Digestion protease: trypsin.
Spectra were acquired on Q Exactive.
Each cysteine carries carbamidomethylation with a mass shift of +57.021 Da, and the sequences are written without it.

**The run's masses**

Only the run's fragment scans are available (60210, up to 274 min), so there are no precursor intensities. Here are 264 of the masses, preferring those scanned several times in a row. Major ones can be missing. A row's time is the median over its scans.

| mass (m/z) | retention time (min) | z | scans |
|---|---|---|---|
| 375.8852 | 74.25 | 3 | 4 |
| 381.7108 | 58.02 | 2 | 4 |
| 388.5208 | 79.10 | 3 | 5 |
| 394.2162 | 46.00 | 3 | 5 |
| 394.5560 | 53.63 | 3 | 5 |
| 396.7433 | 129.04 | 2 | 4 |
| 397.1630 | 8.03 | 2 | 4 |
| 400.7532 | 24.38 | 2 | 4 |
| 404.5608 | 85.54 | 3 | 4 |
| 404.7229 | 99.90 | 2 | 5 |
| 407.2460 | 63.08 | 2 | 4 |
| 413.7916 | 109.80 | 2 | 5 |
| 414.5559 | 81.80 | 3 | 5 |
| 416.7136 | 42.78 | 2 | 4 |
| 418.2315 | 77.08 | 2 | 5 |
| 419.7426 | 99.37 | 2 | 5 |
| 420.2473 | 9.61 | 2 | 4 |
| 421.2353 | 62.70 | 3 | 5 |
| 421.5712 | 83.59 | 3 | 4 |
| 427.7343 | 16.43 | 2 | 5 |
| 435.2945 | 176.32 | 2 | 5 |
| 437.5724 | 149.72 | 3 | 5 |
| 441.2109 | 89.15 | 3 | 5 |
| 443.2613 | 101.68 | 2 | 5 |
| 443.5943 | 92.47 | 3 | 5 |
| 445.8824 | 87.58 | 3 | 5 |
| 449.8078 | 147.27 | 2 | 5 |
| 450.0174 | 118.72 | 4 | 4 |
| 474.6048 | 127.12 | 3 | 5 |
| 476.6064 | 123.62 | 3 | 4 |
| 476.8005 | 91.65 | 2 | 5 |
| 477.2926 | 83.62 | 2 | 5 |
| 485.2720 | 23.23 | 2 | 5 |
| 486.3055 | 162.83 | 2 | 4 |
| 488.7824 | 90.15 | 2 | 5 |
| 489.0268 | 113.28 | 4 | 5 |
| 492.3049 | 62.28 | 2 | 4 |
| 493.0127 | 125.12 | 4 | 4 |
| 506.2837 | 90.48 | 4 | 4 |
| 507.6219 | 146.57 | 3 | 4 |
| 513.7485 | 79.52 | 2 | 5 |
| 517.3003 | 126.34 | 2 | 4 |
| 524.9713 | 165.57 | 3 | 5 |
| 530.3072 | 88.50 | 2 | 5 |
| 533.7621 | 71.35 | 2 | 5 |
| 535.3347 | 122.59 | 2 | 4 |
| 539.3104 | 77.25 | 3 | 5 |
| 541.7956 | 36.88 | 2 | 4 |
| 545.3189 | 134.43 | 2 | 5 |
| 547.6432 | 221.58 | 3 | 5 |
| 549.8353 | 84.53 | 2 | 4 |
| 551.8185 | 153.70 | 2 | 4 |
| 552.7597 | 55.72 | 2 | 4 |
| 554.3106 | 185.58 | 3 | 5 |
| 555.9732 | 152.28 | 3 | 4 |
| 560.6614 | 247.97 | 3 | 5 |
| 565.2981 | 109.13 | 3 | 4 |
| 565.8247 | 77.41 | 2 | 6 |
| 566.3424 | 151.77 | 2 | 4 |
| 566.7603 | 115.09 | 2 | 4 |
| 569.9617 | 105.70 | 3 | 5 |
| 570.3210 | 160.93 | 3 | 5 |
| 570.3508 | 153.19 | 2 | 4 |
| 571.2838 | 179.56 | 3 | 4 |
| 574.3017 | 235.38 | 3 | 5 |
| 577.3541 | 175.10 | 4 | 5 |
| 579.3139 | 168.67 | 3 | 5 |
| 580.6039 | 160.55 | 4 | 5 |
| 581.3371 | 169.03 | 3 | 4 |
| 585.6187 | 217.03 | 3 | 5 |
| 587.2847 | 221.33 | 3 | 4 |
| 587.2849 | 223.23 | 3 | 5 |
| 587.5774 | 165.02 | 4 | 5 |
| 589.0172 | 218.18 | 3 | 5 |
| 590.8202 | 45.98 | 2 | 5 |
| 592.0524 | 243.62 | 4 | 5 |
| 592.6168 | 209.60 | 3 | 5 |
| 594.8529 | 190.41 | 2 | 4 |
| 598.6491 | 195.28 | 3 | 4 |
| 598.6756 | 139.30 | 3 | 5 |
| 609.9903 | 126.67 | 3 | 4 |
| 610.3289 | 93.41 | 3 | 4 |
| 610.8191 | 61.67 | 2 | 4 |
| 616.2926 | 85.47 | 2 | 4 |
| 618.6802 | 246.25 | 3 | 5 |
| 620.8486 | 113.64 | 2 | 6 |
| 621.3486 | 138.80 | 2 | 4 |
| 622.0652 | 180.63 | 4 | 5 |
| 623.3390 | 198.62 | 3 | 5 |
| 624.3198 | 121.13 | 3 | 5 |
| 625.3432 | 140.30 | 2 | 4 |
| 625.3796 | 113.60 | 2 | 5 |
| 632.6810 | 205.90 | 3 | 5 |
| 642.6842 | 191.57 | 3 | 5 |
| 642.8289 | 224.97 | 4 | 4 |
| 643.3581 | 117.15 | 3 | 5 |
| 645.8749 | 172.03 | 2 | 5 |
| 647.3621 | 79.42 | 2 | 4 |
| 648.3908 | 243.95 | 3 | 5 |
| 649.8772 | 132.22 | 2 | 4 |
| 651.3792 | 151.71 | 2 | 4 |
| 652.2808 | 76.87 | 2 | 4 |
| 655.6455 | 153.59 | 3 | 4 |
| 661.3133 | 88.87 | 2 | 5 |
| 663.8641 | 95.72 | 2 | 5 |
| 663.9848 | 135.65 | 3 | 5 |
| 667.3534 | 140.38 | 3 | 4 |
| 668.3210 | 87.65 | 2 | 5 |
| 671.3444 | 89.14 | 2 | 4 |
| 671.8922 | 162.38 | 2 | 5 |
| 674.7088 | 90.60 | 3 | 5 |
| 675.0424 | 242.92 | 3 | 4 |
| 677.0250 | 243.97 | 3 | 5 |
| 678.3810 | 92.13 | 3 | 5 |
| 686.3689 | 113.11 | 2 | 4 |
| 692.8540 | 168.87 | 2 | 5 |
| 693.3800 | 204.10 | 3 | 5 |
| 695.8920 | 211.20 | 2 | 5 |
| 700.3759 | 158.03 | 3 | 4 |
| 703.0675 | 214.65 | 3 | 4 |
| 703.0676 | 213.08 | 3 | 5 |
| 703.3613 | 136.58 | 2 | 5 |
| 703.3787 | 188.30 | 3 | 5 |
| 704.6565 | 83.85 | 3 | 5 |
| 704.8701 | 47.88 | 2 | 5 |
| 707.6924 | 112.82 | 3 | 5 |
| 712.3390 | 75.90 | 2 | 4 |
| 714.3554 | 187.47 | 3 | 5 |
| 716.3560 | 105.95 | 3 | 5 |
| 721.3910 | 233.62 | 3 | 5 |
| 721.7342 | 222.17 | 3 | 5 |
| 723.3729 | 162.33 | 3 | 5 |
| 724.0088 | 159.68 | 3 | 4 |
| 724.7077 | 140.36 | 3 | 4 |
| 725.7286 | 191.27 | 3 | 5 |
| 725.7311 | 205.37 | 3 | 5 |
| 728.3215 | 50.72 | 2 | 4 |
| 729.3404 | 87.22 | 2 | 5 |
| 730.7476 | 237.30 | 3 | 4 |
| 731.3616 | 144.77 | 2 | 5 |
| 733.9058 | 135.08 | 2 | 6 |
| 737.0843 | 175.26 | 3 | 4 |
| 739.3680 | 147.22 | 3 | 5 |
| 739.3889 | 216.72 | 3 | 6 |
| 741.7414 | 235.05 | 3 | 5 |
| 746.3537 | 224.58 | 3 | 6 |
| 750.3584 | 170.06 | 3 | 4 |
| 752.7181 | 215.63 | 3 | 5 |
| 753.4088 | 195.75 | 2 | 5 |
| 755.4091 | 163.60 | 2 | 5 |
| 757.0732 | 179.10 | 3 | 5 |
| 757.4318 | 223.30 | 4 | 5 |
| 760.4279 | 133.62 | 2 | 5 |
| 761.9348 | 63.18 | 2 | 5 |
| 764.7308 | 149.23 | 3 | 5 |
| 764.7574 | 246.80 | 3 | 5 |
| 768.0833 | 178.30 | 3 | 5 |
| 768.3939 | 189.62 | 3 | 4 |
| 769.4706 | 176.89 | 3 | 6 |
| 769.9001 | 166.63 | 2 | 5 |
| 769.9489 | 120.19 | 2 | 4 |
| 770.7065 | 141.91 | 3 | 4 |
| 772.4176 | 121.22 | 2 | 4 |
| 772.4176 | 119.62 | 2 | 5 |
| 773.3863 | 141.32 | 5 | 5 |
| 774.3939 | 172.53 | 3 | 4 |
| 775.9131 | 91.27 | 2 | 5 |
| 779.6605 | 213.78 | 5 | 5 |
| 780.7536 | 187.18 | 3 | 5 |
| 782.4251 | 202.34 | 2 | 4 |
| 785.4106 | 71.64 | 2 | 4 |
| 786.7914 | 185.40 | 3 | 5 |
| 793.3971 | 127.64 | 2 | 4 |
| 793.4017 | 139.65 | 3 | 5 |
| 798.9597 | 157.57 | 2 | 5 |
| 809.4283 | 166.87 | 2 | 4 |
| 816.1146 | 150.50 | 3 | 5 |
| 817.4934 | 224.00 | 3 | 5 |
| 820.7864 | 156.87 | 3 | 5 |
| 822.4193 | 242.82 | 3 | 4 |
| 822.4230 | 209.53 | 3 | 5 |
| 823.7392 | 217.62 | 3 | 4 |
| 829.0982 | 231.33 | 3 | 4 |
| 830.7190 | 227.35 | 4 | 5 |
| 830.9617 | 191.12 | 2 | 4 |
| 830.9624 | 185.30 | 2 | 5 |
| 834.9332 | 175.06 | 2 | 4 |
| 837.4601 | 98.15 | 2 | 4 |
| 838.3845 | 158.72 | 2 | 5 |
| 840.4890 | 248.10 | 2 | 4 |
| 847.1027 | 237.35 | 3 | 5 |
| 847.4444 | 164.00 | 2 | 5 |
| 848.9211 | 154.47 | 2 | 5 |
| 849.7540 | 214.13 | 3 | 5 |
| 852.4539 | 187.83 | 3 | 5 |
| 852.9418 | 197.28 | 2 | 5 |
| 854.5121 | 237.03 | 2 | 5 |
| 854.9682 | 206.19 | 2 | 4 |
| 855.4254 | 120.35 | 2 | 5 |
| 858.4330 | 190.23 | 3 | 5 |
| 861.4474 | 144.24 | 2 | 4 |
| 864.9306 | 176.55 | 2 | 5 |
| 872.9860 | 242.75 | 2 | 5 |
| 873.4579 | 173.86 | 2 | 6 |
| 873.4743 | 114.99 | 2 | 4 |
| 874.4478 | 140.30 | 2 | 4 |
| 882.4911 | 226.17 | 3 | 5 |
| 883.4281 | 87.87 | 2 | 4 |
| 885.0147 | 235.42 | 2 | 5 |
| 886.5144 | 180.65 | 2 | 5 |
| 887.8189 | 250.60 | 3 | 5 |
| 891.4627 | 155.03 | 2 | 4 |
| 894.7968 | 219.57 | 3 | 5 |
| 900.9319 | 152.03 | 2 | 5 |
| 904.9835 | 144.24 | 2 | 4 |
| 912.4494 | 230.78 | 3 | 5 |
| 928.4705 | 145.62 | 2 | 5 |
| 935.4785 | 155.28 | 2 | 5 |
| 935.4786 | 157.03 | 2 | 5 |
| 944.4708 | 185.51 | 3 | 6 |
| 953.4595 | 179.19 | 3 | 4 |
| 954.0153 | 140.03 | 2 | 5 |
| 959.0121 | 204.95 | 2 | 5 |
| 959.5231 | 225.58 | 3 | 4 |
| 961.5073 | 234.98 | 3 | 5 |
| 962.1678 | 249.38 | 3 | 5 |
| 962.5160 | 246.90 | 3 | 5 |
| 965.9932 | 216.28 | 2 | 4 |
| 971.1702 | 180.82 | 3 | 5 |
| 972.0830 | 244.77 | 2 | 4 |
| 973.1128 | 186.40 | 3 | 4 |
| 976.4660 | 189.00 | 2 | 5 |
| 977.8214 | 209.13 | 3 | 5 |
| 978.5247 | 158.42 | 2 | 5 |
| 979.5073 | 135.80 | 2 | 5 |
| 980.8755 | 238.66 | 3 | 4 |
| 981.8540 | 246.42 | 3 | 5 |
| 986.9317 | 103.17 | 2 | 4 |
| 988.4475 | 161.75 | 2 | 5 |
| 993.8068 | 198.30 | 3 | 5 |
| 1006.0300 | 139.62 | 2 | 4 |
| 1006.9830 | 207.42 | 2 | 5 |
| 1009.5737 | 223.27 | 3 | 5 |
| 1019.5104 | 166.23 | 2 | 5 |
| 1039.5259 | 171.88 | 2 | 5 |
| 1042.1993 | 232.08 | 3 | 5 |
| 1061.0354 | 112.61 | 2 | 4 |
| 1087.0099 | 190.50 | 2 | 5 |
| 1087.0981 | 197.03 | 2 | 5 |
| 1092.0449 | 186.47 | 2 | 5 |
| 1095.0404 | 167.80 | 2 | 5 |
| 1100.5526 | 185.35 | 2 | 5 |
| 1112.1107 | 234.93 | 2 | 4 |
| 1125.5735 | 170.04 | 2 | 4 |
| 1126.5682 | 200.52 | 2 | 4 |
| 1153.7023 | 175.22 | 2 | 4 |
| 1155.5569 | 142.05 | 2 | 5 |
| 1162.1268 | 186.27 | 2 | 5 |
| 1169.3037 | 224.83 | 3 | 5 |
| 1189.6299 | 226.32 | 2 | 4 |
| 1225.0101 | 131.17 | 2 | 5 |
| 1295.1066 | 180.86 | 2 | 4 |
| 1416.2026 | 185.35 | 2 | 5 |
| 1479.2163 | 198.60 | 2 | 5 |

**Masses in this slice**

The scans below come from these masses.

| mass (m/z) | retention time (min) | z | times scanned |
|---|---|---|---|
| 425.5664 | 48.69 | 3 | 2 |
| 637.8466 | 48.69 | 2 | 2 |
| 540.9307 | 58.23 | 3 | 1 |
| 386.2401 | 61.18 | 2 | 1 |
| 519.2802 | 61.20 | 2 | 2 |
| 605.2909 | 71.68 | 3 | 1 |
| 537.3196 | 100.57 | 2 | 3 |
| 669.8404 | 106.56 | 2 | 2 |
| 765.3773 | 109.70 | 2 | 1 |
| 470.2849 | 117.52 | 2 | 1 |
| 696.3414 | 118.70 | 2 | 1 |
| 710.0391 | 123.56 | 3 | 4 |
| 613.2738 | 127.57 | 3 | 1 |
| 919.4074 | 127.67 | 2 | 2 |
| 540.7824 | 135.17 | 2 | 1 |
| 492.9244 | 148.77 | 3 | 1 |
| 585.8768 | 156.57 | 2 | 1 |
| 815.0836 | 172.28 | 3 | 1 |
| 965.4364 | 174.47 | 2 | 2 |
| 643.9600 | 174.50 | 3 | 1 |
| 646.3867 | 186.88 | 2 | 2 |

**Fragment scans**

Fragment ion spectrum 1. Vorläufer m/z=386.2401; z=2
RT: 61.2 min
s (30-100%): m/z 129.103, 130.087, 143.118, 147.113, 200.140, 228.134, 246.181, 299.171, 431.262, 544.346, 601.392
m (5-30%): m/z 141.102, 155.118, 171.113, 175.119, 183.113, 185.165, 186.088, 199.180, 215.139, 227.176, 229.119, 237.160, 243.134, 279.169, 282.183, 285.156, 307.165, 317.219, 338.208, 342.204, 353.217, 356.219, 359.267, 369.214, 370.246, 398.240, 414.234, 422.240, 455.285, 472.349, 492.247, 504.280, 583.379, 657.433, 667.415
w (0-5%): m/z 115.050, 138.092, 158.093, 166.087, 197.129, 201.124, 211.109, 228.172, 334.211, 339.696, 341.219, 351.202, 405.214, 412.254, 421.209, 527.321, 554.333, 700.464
Peak labels:
  200.140 a2
  544.346 y5
  147.113 y1
  246.181 y2
  431.262 y4
  299.171 internal LNA
  228.134 b2
  129.103 y1-H2O
  130.087 y1-NH3
  317.219 y3
  285.156 internal NAV
  657.433 y6
  414.234 y4-NH3
  398.240 internal LNAV
  228.172 y2-H2O
  341.219 b3
  211.109 b2-NH3
  527.321 y5-NH3
  412.254 internal LLNA
Possible sequences:
1. NLLNAVK | 95%

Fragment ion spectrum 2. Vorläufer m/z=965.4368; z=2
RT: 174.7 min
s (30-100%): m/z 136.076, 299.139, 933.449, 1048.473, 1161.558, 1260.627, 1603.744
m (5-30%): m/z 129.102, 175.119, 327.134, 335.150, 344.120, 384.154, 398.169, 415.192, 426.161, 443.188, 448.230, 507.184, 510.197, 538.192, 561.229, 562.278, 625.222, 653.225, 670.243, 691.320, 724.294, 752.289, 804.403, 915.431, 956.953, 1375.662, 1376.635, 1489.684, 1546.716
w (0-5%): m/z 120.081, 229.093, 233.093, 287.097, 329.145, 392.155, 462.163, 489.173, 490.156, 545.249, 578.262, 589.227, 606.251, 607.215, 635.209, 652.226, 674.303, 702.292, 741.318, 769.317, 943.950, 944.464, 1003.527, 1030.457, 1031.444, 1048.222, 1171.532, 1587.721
Peak labels:
  1161.558 y9
  1048.473 y8
  136.076 Imm-Y
  299.139 a2
  1603.744 y14
  933.449 y7
  1260.627 y10
  804.403 y6
  691.320 y5
  562.278 y4
  1375.662 y11
  344.120 internal GGND
  335.150 y2
  327.134 b2
  175.119 y1
  1546.716 y13
  653.225 b6-NH3
  670.243 b6
  1489.684 y12
  448.230 y3
  752.289 b7-NH3
  915.431 y7-H2O
  384.154 b3
  538.192 b5-NH3
  287.097 internal GND
  392.155 internal YGGN
  1031.444 y8-NH3
  229.093 internal GGN
  329.145 internal NDV
  741.318 a7
  545.249 y4-NH3
  769.317 b7
  1030.457 y8-H2O
Possible sequences:
1. YYGGNDVIDEIENLCR | 99%

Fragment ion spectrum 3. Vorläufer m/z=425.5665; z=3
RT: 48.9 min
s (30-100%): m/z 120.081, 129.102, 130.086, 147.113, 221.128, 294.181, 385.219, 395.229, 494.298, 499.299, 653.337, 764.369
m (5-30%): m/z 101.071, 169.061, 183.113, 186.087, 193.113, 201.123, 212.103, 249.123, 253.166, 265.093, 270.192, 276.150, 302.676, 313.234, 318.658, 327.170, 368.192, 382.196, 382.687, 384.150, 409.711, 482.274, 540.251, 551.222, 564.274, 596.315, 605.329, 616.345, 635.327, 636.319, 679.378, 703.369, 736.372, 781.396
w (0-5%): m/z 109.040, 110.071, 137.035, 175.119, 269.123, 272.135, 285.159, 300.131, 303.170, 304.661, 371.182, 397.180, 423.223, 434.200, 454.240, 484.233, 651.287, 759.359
Peak labels:
  385.219 b3
  395.229 y3
  147.113 y1
  294.181 y2
  120.081 Imm-F
  494.298 y4
  653.337 b6
  129.102 y1-H2O
  130.086 y1-NH3
  764.369 b7-NH3
  221.128 internal TF-CO
  327.170 b6++
  253.166 b2-NH3
  596.315 b5
  605.329 y5-NH3
  270.192 b2
  482.274 b4
  186.087 internal GQ
  679.378 y6
  382.196 b7-H2O++
  318.658 b6-NH3++
  635.327 b6-H2O
  781.396 b7
  382.687 b7-NH3++
  183.113 internal VT-H2O
  193.113 b3++
  368.192 b3-NH3
  302.676 y5-H2O++
  201.123 internal VT
  212.103 internal PN
  101.071 Imm-Q
  384.150 internal DPNG
  249.123 internal TF
  303.170 y5-NH3++
  272.135 internal RD
  269.123 internal PNG
  300.131 internal NGQ
  397.180 internal PNGQ
Possible sequences:
1. LRDPNGQVTFK | 99%

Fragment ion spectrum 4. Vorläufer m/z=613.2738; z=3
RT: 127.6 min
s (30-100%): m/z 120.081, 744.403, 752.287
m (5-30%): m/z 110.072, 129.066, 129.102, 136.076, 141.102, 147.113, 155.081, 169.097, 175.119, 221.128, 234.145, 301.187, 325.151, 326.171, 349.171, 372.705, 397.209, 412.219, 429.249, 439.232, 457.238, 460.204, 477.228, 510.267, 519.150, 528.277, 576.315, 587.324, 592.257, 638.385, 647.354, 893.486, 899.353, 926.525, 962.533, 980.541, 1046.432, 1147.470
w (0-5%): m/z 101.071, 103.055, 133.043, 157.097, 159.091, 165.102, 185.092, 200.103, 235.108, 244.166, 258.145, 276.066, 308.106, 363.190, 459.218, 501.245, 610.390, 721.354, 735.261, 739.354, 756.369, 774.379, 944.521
Peak labels:
  120.081 Imm-F
  752.287 y6
  899.353 y7
  136.076 Imm-Y
  129.102 y1-H2O
  592.257 y5
  234.145 y2
  129.066 b2
  477.228 y4
  429.249 a6
  1046.432 y8
  439.232 b6-H2O
  147.113 y1
  510.267 b7-H2O
  457.238 b6
  519.150 internal CDQD
  460.204 y4-NH3
  1147.470 y9
  349.171 y3
  528.277 b7
  101.071 a2
  774.379 b9-H2O
  157.097 internal GV
  258.145 internal TGV
  200.103 b3
  235.108 internal AY
  276.066 internal CD
  308.106 internal FC
  735.261 y6-NH3
  459.218 y4-H2O
  133.043 Imm-C(cam)
Possible sequences:
1. AGATGVAYTFFCDQDSK | 99%

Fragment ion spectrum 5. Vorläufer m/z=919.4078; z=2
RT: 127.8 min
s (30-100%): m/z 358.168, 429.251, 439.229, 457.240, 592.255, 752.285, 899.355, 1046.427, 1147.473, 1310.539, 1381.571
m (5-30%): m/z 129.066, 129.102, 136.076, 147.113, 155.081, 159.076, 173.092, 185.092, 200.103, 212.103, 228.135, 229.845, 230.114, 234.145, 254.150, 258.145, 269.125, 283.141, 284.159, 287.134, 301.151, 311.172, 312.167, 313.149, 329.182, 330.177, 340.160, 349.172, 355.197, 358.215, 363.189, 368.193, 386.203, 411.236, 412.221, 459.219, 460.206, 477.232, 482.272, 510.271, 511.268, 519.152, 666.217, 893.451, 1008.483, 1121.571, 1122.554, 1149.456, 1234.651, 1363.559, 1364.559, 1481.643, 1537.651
The same neutral mass as scan 4, at another charge and at about the same time. Recurring here: scan 4's y2, y3, y4, y5, y6, y7, y8 and y9.
Peak labels:
  1381.571 y11
  1310.539 y10
  1147.473 y9
  752.285 y6
  1046.427 y8
  899.355 y7
  439.229 b6-H2O
  358.168 b5
  457.240 b6
  592.255 y5
  340.160 b5-H2O
  477.232 y4
  258.145 internal TGV
  212.103 internal GAT-H2O
  510.271 b7-H2O
  200.103 b3
  301.151 b4
  1537.651 y13
  460.206 y4-NH3
  234.145 y2
  283.141 b4-H2O
  129.066 b2
  155.081 internal AT-H2O
  129.102 y1-H2O
  349.172 y3
  329.182 internal ATGV
  230.114 internal GAT
  459.219 y4-H2O
  136.076 Imm-Y
  519.152 internal CDQD
  173.092 internal AT
  228.135 internal GVA
  1364.559 y11-NH3
  159.076 internal TG
  147.113 y1
  330.177 a5
  1363.559 y11-H2O
  287.134 internal GATG
Possible sequences:
1. AGATGVAYTFFCDQDSK | 99%

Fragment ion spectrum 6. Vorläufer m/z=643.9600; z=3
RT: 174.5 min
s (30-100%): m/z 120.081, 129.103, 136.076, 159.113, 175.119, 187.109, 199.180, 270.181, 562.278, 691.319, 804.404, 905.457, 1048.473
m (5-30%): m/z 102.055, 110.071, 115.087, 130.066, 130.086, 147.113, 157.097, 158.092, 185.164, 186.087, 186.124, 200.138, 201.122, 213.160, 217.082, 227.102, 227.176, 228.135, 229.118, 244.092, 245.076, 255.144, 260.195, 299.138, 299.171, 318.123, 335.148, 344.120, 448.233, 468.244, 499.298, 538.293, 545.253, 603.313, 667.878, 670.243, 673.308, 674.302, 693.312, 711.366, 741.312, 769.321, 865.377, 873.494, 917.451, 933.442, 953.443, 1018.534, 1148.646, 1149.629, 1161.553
The same neutral mass as scan 2, at another charge and at about the same time. Shared peaks include scan 2's y2, y3, y4, y5, y6, y7, y8 and y9.
Peak labels:
  691.319 y5
  136.076 Imm-Y
  562.278 y4
  1048.473 y8
  175.119 y1
  804.404 y6
  102.055 Imm-E
  299.138 a2
  670.243 b6
  1161.553 y9
  933.442 y7
  344.120 internal GGND
  335.148 y2
  674.302 y5-NH3
  318.123 y2-NH3
  448.233 y3
  865.377 b8-NH3
  769.321 b7
  673.308 y5-H2O
  545.253 y4-NH3
  158.092 y1-NH3
Possible sequences:
1. YYGGNDVIDEIENLCR | 99%

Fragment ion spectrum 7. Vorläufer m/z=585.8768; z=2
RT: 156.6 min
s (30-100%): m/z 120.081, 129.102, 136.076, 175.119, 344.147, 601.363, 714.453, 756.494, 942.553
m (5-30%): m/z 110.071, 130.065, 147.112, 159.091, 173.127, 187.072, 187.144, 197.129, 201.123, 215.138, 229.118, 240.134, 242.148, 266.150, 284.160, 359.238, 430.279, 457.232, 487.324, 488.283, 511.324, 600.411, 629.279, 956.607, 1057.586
Peak labels:
  129.102 y1-H2O
  756.494 y8
  956.607 y10
  187.144 a2
  284.160 b3-H2O
  215.138 b2
  197.129 b2-H2O
  600.411 y6
  487.324 y5
  147.112 y1
Possible sequences:
1. LTSLGVIGALVK | 90%

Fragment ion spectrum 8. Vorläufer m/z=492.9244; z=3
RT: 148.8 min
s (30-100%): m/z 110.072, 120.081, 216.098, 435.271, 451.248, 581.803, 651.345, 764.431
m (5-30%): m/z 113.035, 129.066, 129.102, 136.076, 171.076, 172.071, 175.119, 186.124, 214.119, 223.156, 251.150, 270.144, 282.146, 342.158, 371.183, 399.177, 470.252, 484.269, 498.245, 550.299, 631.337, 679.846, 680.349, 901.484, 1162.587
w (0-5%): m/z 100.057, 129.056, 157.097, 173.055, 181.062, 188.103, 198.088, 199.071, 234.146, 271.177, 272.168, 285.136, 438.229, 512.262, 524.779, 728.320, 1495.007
Peak labels:
  651.345 y5
  764.431 y6
  216.098 b2
  110.072 Imm-H
  451.248 y7++
  581.803 y10++
  120.081 Imm-F
  435.271 y3
  175.119 y1
  901.484 y7
  399.177 internal GGFH
  631.337 y11++
  129.102 internal VG-CO
  550.299 y4
  223.156 internal HI-CO
  680.349 y12-NH3++ isotope
  679.846 y12-NH3++
  186.124 internal NV-CO
  251.150 internal HI
  214.119 internal NV
  342.158 internal GFH
  524.779 y8++
  188.103 a2
  199.071 b2-NH3
  285.136 internal FH
  198.088 b2-H2O
  271.177 y2-NH3
  157.097 internal VG
Possible sequences:
1. TNVGGFHITDFLR | 99%

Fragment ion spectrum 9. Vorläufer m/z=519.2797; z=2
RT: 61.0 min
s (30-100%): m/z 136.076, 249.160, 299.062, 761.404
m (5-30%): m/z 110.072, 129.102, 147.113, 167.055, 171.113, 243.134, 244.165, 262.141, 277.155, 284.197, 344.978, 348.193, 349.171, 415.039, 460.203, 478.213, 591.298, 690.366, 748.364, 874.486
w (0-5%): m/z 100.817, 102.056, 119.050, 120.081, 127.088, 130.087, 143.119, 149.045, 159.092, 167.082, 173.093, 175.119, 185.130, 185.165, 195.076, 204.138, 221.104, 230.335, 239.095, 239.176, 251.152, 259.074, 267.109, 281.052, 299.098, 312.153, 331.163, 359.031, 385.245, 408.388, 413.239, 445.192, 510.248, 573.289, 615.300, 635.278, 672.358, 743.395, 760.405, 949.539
Peak labels:
  136.076 Imm-Y
  249.160 a2
  761.404 y7
  591.298 y5
  349.171 y3
  277.155 b2
  478.213 y4
  129.102 y1-H2O
  690.366 y6
  460.203 y4-H2O
  147.113 y1
  284.197 internal LAV
  243.134 internal IE
  348.193 b3
  874.486 y8
  262.141 y2
  171.113 internal AV
  413.239 internal AVIE
  130.087 y1-NH3
  143.119 internal AV-CO
  445.192 internal IESD
  331.163 y3-H2O
  743.395 y7-H2O
  102.056 Imm-E
  573.289 y5-H2O
  672.358 y6-H2O
  185.130 internal LA
Possible sequences:
1. YLAVIESDK | 99%

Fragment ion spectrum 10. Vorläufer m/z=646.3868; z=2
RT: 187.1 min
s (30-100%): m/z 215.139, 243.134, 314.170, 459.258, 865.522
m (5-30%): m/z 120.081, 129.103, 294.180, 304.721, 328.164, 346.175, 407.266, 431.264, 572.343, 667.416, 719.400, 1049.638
Peak labels:
  243.134 b2
  314.170 b3
  865.522 y7
  215.139 a2
  459.258 internal LPTF
  120.081 Imm-F
  572.343 internal PTFII
  346.175 internal PTF
  1049.638 y9
  294.180 y2
  129.103 y1-H2O
  667.416 y5
  407.266 y3
  328.164 internal PTF-H2O
Possible sequences:
1. IEALPTFIIFK | 50%
2. IEALPTFILFK | 50%

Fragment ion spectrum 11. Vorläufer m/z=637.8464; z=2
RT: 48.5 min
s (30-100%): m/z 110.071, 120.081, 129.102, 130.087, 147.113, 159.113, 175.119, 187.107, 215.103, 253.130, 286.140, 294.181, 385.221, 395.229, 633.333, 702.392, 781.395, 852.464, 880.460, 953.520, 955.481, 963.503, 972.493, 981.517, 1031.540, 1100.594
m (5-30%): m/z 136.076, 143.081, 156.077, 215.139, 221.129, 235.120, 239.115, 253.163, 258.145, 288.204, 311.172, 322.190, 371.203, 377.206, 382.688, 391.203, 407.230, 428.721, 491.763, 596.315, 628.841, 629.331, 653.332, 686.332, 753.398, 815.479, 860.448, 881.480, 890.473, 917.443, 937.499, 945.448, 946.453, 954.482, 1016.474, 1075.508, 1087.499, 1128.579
Same neutral mass as scan 3, in a different charge state and at about the same time. Recurring here: that scan's b3, b5, b6, b7, y1, y2 and y3.
Peak labels:
  120.081 Imm-F
  147.113 y1
  781.395 b7
  129.102 y1-H2O
  294.181 y2
  852.464 a8
  385.221 b3
  130.087 y1-NH3
  395.229 y3
  981.517 b9
  880.460 b8
  963.503 b9-H2O
  953.520 a9
  629.331 precursor-NH3++
  890.473 y8
  391.203 b7++
  382.688 b7-NH3++
  1128.579 b10
  253.163 b2-NH3
  596.315 b5
  653.332 b6
  753.398 a7
  628.841 precursor-H2O++
Possible sequences:
1. LRDPNGQVTFK | 99%

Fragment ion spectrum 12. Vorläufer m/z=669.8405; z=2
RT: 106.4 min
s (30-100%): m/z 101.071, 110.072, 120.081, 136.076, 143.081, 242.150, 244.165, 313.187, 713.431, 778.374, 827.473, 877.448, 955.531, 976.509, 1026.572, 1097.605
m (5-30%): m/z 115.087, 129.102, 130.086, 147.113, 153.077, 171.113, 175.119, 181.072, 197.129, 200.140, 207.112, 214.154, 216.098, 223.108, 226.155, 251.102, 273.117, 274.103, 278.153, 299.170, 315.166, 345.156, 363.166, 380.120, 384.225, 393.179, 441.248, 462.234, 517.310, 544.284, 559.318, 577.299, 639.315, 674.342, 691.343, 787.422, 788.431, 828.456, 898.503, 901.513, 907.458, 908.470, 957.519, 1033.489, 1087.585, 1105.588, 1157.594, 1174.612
Peak labels:
  120.081 Imm-F
  101.071 Imm-Q
  877.448 y8
  778.374 y7
  976.509 y9
  129.102 y1-H2O
  147.113 y1
  363.166 b3
  207.112 a2
  393.179 y3
  345.156 b3-H2O
  278.153 y2
  130.086 y1-NH3
  315.166 internal SQV
  577.299 y5
  691.343 y6
  299.170 internal NAL
  462.234 b4
  273.117 internal SNA
Possible sequences:
1. FSQVVSNALDMK | 99%

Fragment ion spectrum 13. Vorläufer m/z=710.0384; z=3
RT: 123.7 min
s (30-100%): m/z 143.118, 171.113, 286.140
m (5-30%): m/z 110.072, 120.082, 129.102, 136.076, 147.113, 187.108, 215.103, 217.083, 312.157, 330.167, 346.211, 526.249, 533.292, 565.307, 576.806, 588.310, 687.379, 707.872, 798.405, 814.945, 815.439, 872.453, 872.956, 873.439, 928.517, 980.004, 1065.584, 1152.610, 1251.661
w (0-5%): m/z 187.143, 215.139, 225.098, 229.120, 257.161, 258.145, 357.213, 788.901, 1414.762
Peak labels:
  143.118 a2
  286.140 b3
  171.113 b2
  187.108 internal VS
  815.439 y7
  1152.610 y10
  928.517 y8
  872.956 y15++ isotope
  872.453 y15++
  215.103 internal DV
  136.076 Imm-Y
  129.102 y1-H2O
  707.872 y12++
  312.157 internal DTL-H2O
  1251.661 y11
  147.113 y1
  798.405 y7-NH3
  330.167 internal DTL
  346.211 y3
  588.310 y5
  576.806 y10++
  1065.584 y9
  217.083 internal DT
  110.072 Imm-H
  814.945 y14++
  533.292 y9++
  687.379 y6
  258.145 a3
  1414.762 y12
  225.098 internal SH
  215.139 internal TL
  229.120 y4-NH3++
  257.161 y2-H2O
  187.143 internal TL-CO
Possible sequences:
1. GLDVDTLYVSHIQVNQAQK | 99%

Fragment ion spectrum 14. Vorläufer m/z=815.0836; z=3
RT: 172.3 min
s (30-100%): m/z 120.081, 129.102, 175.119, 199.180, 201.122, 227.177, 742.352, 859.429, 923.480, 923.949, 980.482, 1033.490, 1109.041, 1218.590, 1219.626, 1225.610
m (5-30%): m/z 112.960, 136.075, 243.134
Peak labels:
  199.180 a2
  1033.490 y9
  1109.041 y20++
  227.177 b2
  175.119 y1
  980.482 y18++
  859.429 y16++
  1225.610 b11
  923.949 y17++
  243.134 internal LE
Possible sequences:
1. LLEQIEELGEAGKVDEAEALMR | 90%

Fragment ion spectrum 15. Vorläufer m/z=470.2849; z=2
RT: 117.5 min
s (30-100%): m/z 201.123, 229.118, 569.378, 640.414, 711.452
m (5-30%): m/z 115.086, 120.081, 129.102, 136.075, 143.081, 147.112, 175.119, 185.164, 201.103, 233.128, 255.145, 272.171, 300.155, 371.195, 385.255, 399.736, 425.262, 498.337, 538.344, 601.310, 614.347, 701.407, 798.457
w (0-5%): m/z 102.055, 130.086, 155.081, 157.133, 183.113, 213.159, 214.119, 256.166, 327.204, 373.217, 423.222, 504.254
Peak labels:
  201.123 a2
  711.452 y7
  640.414 y6
  229.118 b2
  569.378 y5
  498.337 y4
  300.155 b3
  272.171 y2
  255.145 y2-NH3
  175.119 y1
  385.255 y3
  115.086 internal AA-CO
  143.081 internal AA
  371.195 b4
  214.119 internal AAA
  327.204 internal LAAA
  256.166 internal LAA
Possible sequences:
1. DLAAALIPR | 99%

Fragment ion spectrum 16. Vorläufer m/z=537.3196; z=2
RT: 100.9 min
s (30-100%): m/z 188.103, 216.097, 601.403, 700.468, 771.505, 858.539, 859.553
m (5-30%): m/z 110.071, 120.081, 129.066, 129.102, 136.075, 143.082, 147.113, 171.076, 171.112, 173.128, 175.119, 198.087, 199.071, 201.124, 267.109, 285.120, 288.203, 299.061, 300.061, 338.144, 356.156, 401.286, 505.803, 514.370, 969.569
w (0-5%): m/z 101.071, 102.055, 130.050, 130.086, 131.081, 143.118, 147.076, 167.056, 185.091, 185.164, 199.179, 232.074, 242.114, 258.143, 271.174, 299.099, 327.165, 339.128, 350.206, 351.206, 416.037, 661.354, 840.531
Peak labels:
  858.539 y8
  601.403 y5
  700.468 y6
  771.505 y7
  188.103 a2
  216.097 b2
  175.119 y1
  173.128 internal SI-CO
  285.120 b3-H2O
  356.156 b4-H2O
  401.286 y3
  514.370 y4
  288.203 y2
  199.071 b2-NH3
  201.124 internal SI
  198.087 b2-H2O
  171.112 internal AV
  840.531 y8-H2O
  258.143 internal SAV
  271.174 y2-NH3
  143.118 internal AV-CO
Possible sequences:
1. NTSAVSIILR | 99%

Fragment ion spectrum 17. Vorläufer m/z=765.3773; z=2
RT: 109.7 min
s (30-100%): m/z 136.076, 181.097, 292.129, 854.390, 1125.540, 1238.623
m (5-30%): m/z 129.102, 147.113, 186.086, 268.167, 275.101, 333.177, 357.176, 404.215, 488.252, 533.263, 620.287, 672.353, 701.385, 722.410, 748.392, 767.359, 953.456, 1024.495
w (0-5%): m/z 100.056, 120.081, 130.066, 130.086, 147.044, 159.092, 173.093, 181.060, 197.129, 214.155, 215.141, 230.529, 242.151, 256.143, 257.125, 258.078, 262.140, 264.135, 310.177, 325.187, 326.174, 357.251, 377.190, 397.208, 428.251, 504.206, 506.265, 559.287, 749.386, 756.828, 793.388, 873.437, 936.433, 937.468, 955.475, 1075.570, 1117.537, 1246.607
Peak labels:
  292.129 b2
  136.076 Imm-Y
  1125.540 y11
  854.390 y8
  1238.623 y12
  953.456 y9
  1024.495 y10
  275.101 b2-NH3
  620.287 y6
  404.215 y4
  147.113 y1
  767.359 y7
  333.177 y3
  533.263 y5
  129.102 y1-H2O
  488.252 b4-H2O
  242.151 internal QI
  197.129 internal IT-H2O
  264.135 a2
  262.140 y2
  120.081 Imm-F
  936.433 y9-NH3
  130.086 y1-NH3
  215.141 internal IT
  559.287 b5-H2O
  214.155 internal QI-CO
  506.265 b4
  173.093 internal TA
Possible sequences:
1. YQITAVSFSEAADK | 99%

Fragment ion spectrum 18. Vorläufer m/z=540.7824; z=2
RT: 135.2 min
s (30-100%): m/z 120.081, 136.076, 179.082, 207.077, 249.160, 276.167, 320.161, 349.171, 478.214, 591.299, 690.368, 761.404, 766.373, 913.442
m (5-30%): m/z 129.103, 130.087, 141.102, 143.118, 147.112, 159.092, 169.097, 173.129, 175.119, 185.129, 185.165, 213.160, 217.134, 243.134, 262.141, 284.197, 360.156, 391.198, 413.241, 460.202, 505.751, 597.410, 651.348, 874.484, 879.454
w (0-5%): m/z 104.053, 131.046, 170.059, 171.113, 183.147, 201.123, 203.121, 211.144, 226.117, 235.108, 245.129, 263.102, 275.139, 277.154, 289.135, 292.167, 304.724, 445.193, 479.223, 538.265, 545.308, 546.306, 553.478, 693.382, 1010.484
Against scan 9, this peptide measures about 43.01 Da heavier. The peaks in common include that scan's y1, y2, y3, y4, y5, y6, y7 and y8. Shifted by that mass: that scan's b2 to 320.161, b3 to 391.198.
Peak labels:
  179.082 a1
  207.077 b1
  761.404 y7
  136.076 Imm-Y
  591.299 y5
  349.171 y3
  690.368 y6
  320.161 b2
  478.214 y4
  147.112 y1
  129.103 y1-H2O
  874.484 y8
  391.198 b3
  460.202 y4-H2O
  284.197 internal LAV
  262.141 y2
  243.134 internal IE
  143.118 internal AV-CO
  130.087 y1-NH3
  213.160 internal VI
  185.165 internal VI-CO
  413.241 internal AVIE
  185.129 internal LA
  171.113 internal AV
  445.193 internal IESD
  292.167 a2
Possible sequences:
1. (carb)-YLAVIESDK | 90%

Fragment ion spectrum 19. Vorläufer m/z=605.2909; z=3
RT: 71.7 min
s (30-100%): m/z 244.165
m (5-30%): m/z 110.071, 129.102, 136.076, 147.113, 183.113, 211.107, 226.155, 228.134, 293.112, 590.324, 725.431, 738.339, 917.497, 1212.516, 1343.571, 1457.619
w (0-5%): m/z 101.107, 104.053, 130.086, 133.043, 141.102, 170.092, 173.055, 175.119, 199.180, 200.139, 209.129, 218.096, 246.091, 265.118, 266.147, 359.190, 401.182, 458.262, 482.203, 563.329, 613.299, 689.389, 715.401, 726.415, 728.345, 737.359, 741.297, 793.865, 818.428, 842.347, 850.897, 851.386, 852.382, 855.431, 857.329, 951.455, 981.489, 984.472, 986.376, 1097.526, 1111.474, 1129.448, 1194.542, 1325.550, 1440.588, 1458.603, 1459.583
Peak labels:
  244.165 y2
  228.134 b2
  226.155 y2-H2O
  129.102 y1-H2O
  147.113 y1
  211.107 b2-NH3
  110.071 Imm-H
  200.139 a2
  130.086 y1-NH3
  101.107 Imm-K
  359.190 y3
  793.865 y14++
  728.345 b13++
  133.043 Imm-C(cam)
  218.096 internal NM-CO
  458.262 y4
  715.401 y7
  246.091 internal NM
  104.053 Imm-M
  981.489 y9
  850.897 y15++
Possible sequences:
1. INMTCVNHETGVVDPK | 99%

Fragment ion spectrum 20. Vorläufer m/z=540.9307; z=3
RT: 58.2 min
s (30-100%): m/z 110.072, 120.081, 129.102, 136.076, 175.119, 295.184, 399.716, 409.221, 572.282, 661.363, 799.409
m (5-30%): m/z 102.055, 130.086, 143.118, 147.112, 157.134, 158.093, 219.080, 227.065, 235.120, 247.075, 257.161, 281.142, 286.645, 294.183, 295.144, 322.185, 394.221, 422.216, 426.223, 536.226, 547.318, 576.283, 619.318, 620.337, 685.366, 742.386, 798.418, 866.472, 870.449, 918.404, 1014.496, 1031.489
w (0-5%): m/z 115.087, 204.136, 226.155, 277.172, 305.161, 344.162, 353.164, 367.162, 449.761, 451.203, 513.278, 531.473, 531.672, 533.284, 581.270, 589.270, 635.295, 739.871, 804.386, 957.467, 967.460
Peak labels:
  572.282 y4
  136.076 Imm-Y
  409.221 y3
  799.409 y7
  175.119 y1
  110.072 Imm-H
  120.081 Imm-F
  918.404 b10-H2O
  1014.496 y10
  742.386 y6
  102.055 a1
  1031.489 b11-H2O
  235.120 internal PH
  870.449 y8
  295.144 b5-H2O++
  286.645 y4++
  685.366 y5
  322.185 y2
  576.283 y11++
  158.093 y1-NH3
  227.065 b2-H2O
  226.155 internal KP
  957.467 y9
  367.162 b7-H2O++
  589.270 b5-H2O
  305.161 y2-NH3
Possible sequences:
1. EDKPHGSAGGLYSFR | 99%

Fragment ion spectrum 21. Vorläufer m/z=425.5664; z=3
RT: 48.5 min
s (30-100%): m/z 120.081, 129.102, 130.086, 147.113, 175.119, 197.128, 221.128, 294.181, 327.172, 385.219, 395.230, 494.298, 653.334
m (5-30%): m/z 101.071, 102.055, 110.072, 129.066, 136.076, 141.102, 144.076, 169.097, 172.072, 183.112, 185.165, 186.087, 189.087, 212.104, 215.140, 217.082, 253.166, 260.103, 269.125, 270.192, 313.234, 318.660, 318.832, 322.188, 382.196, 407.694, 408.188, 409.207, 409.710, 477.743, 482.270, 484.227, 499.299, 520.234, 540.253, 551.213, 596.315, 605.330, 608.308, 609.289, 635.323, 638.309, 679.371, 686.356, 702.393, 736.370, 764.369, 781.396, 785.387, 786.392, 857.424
Same precursor as scan 3 and at about the same time. The peaks in common include scan 3's b6, b6++, b7, y1, y2, y3, y4 and y6.
Peak labels:
  120.081 Imm-F
  147.113 y1
  385.219 b3
  294.181 y2
  395.230 y3
  129.102 y1-H2O
  494.298 y4
  653.334 b6
  130.086 y1-NH3
  327.172 b6++
  253.166 b2-NH3
  764.369 b7-NH3
  172.072 internal NG
  605.330 y5-NH3
  596.315 b5
  679.371 y6
  270.192 b2
  635.323 b6-H2O
  318.660 b6-NH3++
  482.270 b4
  144.076 internal NG-CO
  382.196 b7-H2O++
  269.125 internal PNG
  101.071 Imm-Q
  212.104 internal PN
  186.087 internal GQ
  781.396 b7
Possible sequences:
1. LRDPNGQVTFK | 99%

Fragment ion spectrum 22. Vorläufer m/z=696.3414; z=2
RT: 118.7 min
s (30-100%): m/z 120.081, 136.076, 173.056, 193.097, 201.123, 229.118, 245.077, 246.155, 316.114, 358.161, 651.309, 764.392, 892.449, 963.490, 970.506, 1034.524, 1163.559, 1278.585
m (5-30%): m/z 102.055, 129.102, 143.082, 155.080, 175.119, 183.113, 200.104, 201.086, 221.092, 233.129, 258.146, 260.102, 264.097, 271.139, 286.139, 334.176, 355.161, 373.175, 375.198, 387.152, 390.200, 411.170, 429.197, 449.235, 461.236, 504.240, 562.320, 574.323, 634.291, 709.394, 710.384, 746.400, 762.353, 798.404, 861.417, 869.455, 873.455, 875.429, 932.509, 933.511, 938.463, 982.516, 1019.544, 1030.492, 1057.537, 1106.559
Peak labels:
  963.490 y8
  651.309 y5
  764.392 y6
  229.118 b2
  892.449 y7
  201.123 a2
  1034.524 y9
  316.114 internal DEA
  120.081 Imm-F
  246.155 y2
  1163.559 y10
  1278.585 y11
  245.077 internal DE
  358.161 b3
  175.119 y1
  504.240 y4
  875.429 y7-NH3
  387.152 internal DEAA
  102.055 Imm-E
  375.198 y3
  200.104 internal AQ
  143.082 internal AA
  429.197 b4
  390.200 internal LFE
  271.139 internal AAQ
  201.086 internal EA
Possible sequences:
1. IDEAAQLFEEAR | 99%

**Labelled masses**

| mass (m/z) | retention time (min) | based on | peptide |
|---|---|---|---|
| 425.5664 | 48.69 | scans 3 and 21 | LRDPNGQVTFK |
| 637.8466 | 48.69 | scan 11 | LRDPNGQVTFK |
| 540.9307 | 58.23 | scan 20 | EDKPHGSAGGLYSFR |
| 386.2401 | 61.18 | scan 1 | NLLNAVK |
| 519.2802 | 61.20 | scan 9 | YLAVIESDK |
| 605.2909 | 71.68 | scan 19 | INMTCVNHETGVVDPK |
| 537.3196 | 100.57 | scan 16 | NTSAVSIILR |
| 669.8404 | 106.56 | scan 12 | FSQVVSNALDMK |
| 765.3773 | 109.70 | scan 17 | YQITAVSFSEAADK |
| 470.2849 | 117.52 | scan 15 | DLAAALIPR |
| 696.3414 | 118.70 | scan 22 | IDEAAQLFEEAR |
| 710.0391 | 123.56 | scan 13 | GLDVDTLYVSHIQVNQAQK |
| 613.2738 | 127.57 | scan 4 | AGATGVAYTFFCDQDSK |
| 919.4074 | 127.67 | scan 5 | AGATGVAYTFFCDQDSK |
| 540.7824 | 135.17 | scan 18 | (carb)-YLAVIESDK |
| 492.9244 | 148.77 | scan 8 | TNVGGFHITDFLR |
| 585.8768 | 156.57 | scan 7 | LTSLGVIGALVK |
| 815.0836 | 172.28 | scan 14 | LLEQIEELGEAGKVDEAEALMR |
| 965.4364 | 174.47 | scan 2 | YYGGNDVIDEIENLCR |
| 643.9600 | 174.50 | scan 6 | YYGGNDVIDEIENLCR |
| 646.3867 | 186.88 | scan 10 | IEALPTFIIFK (I or L uncertain) |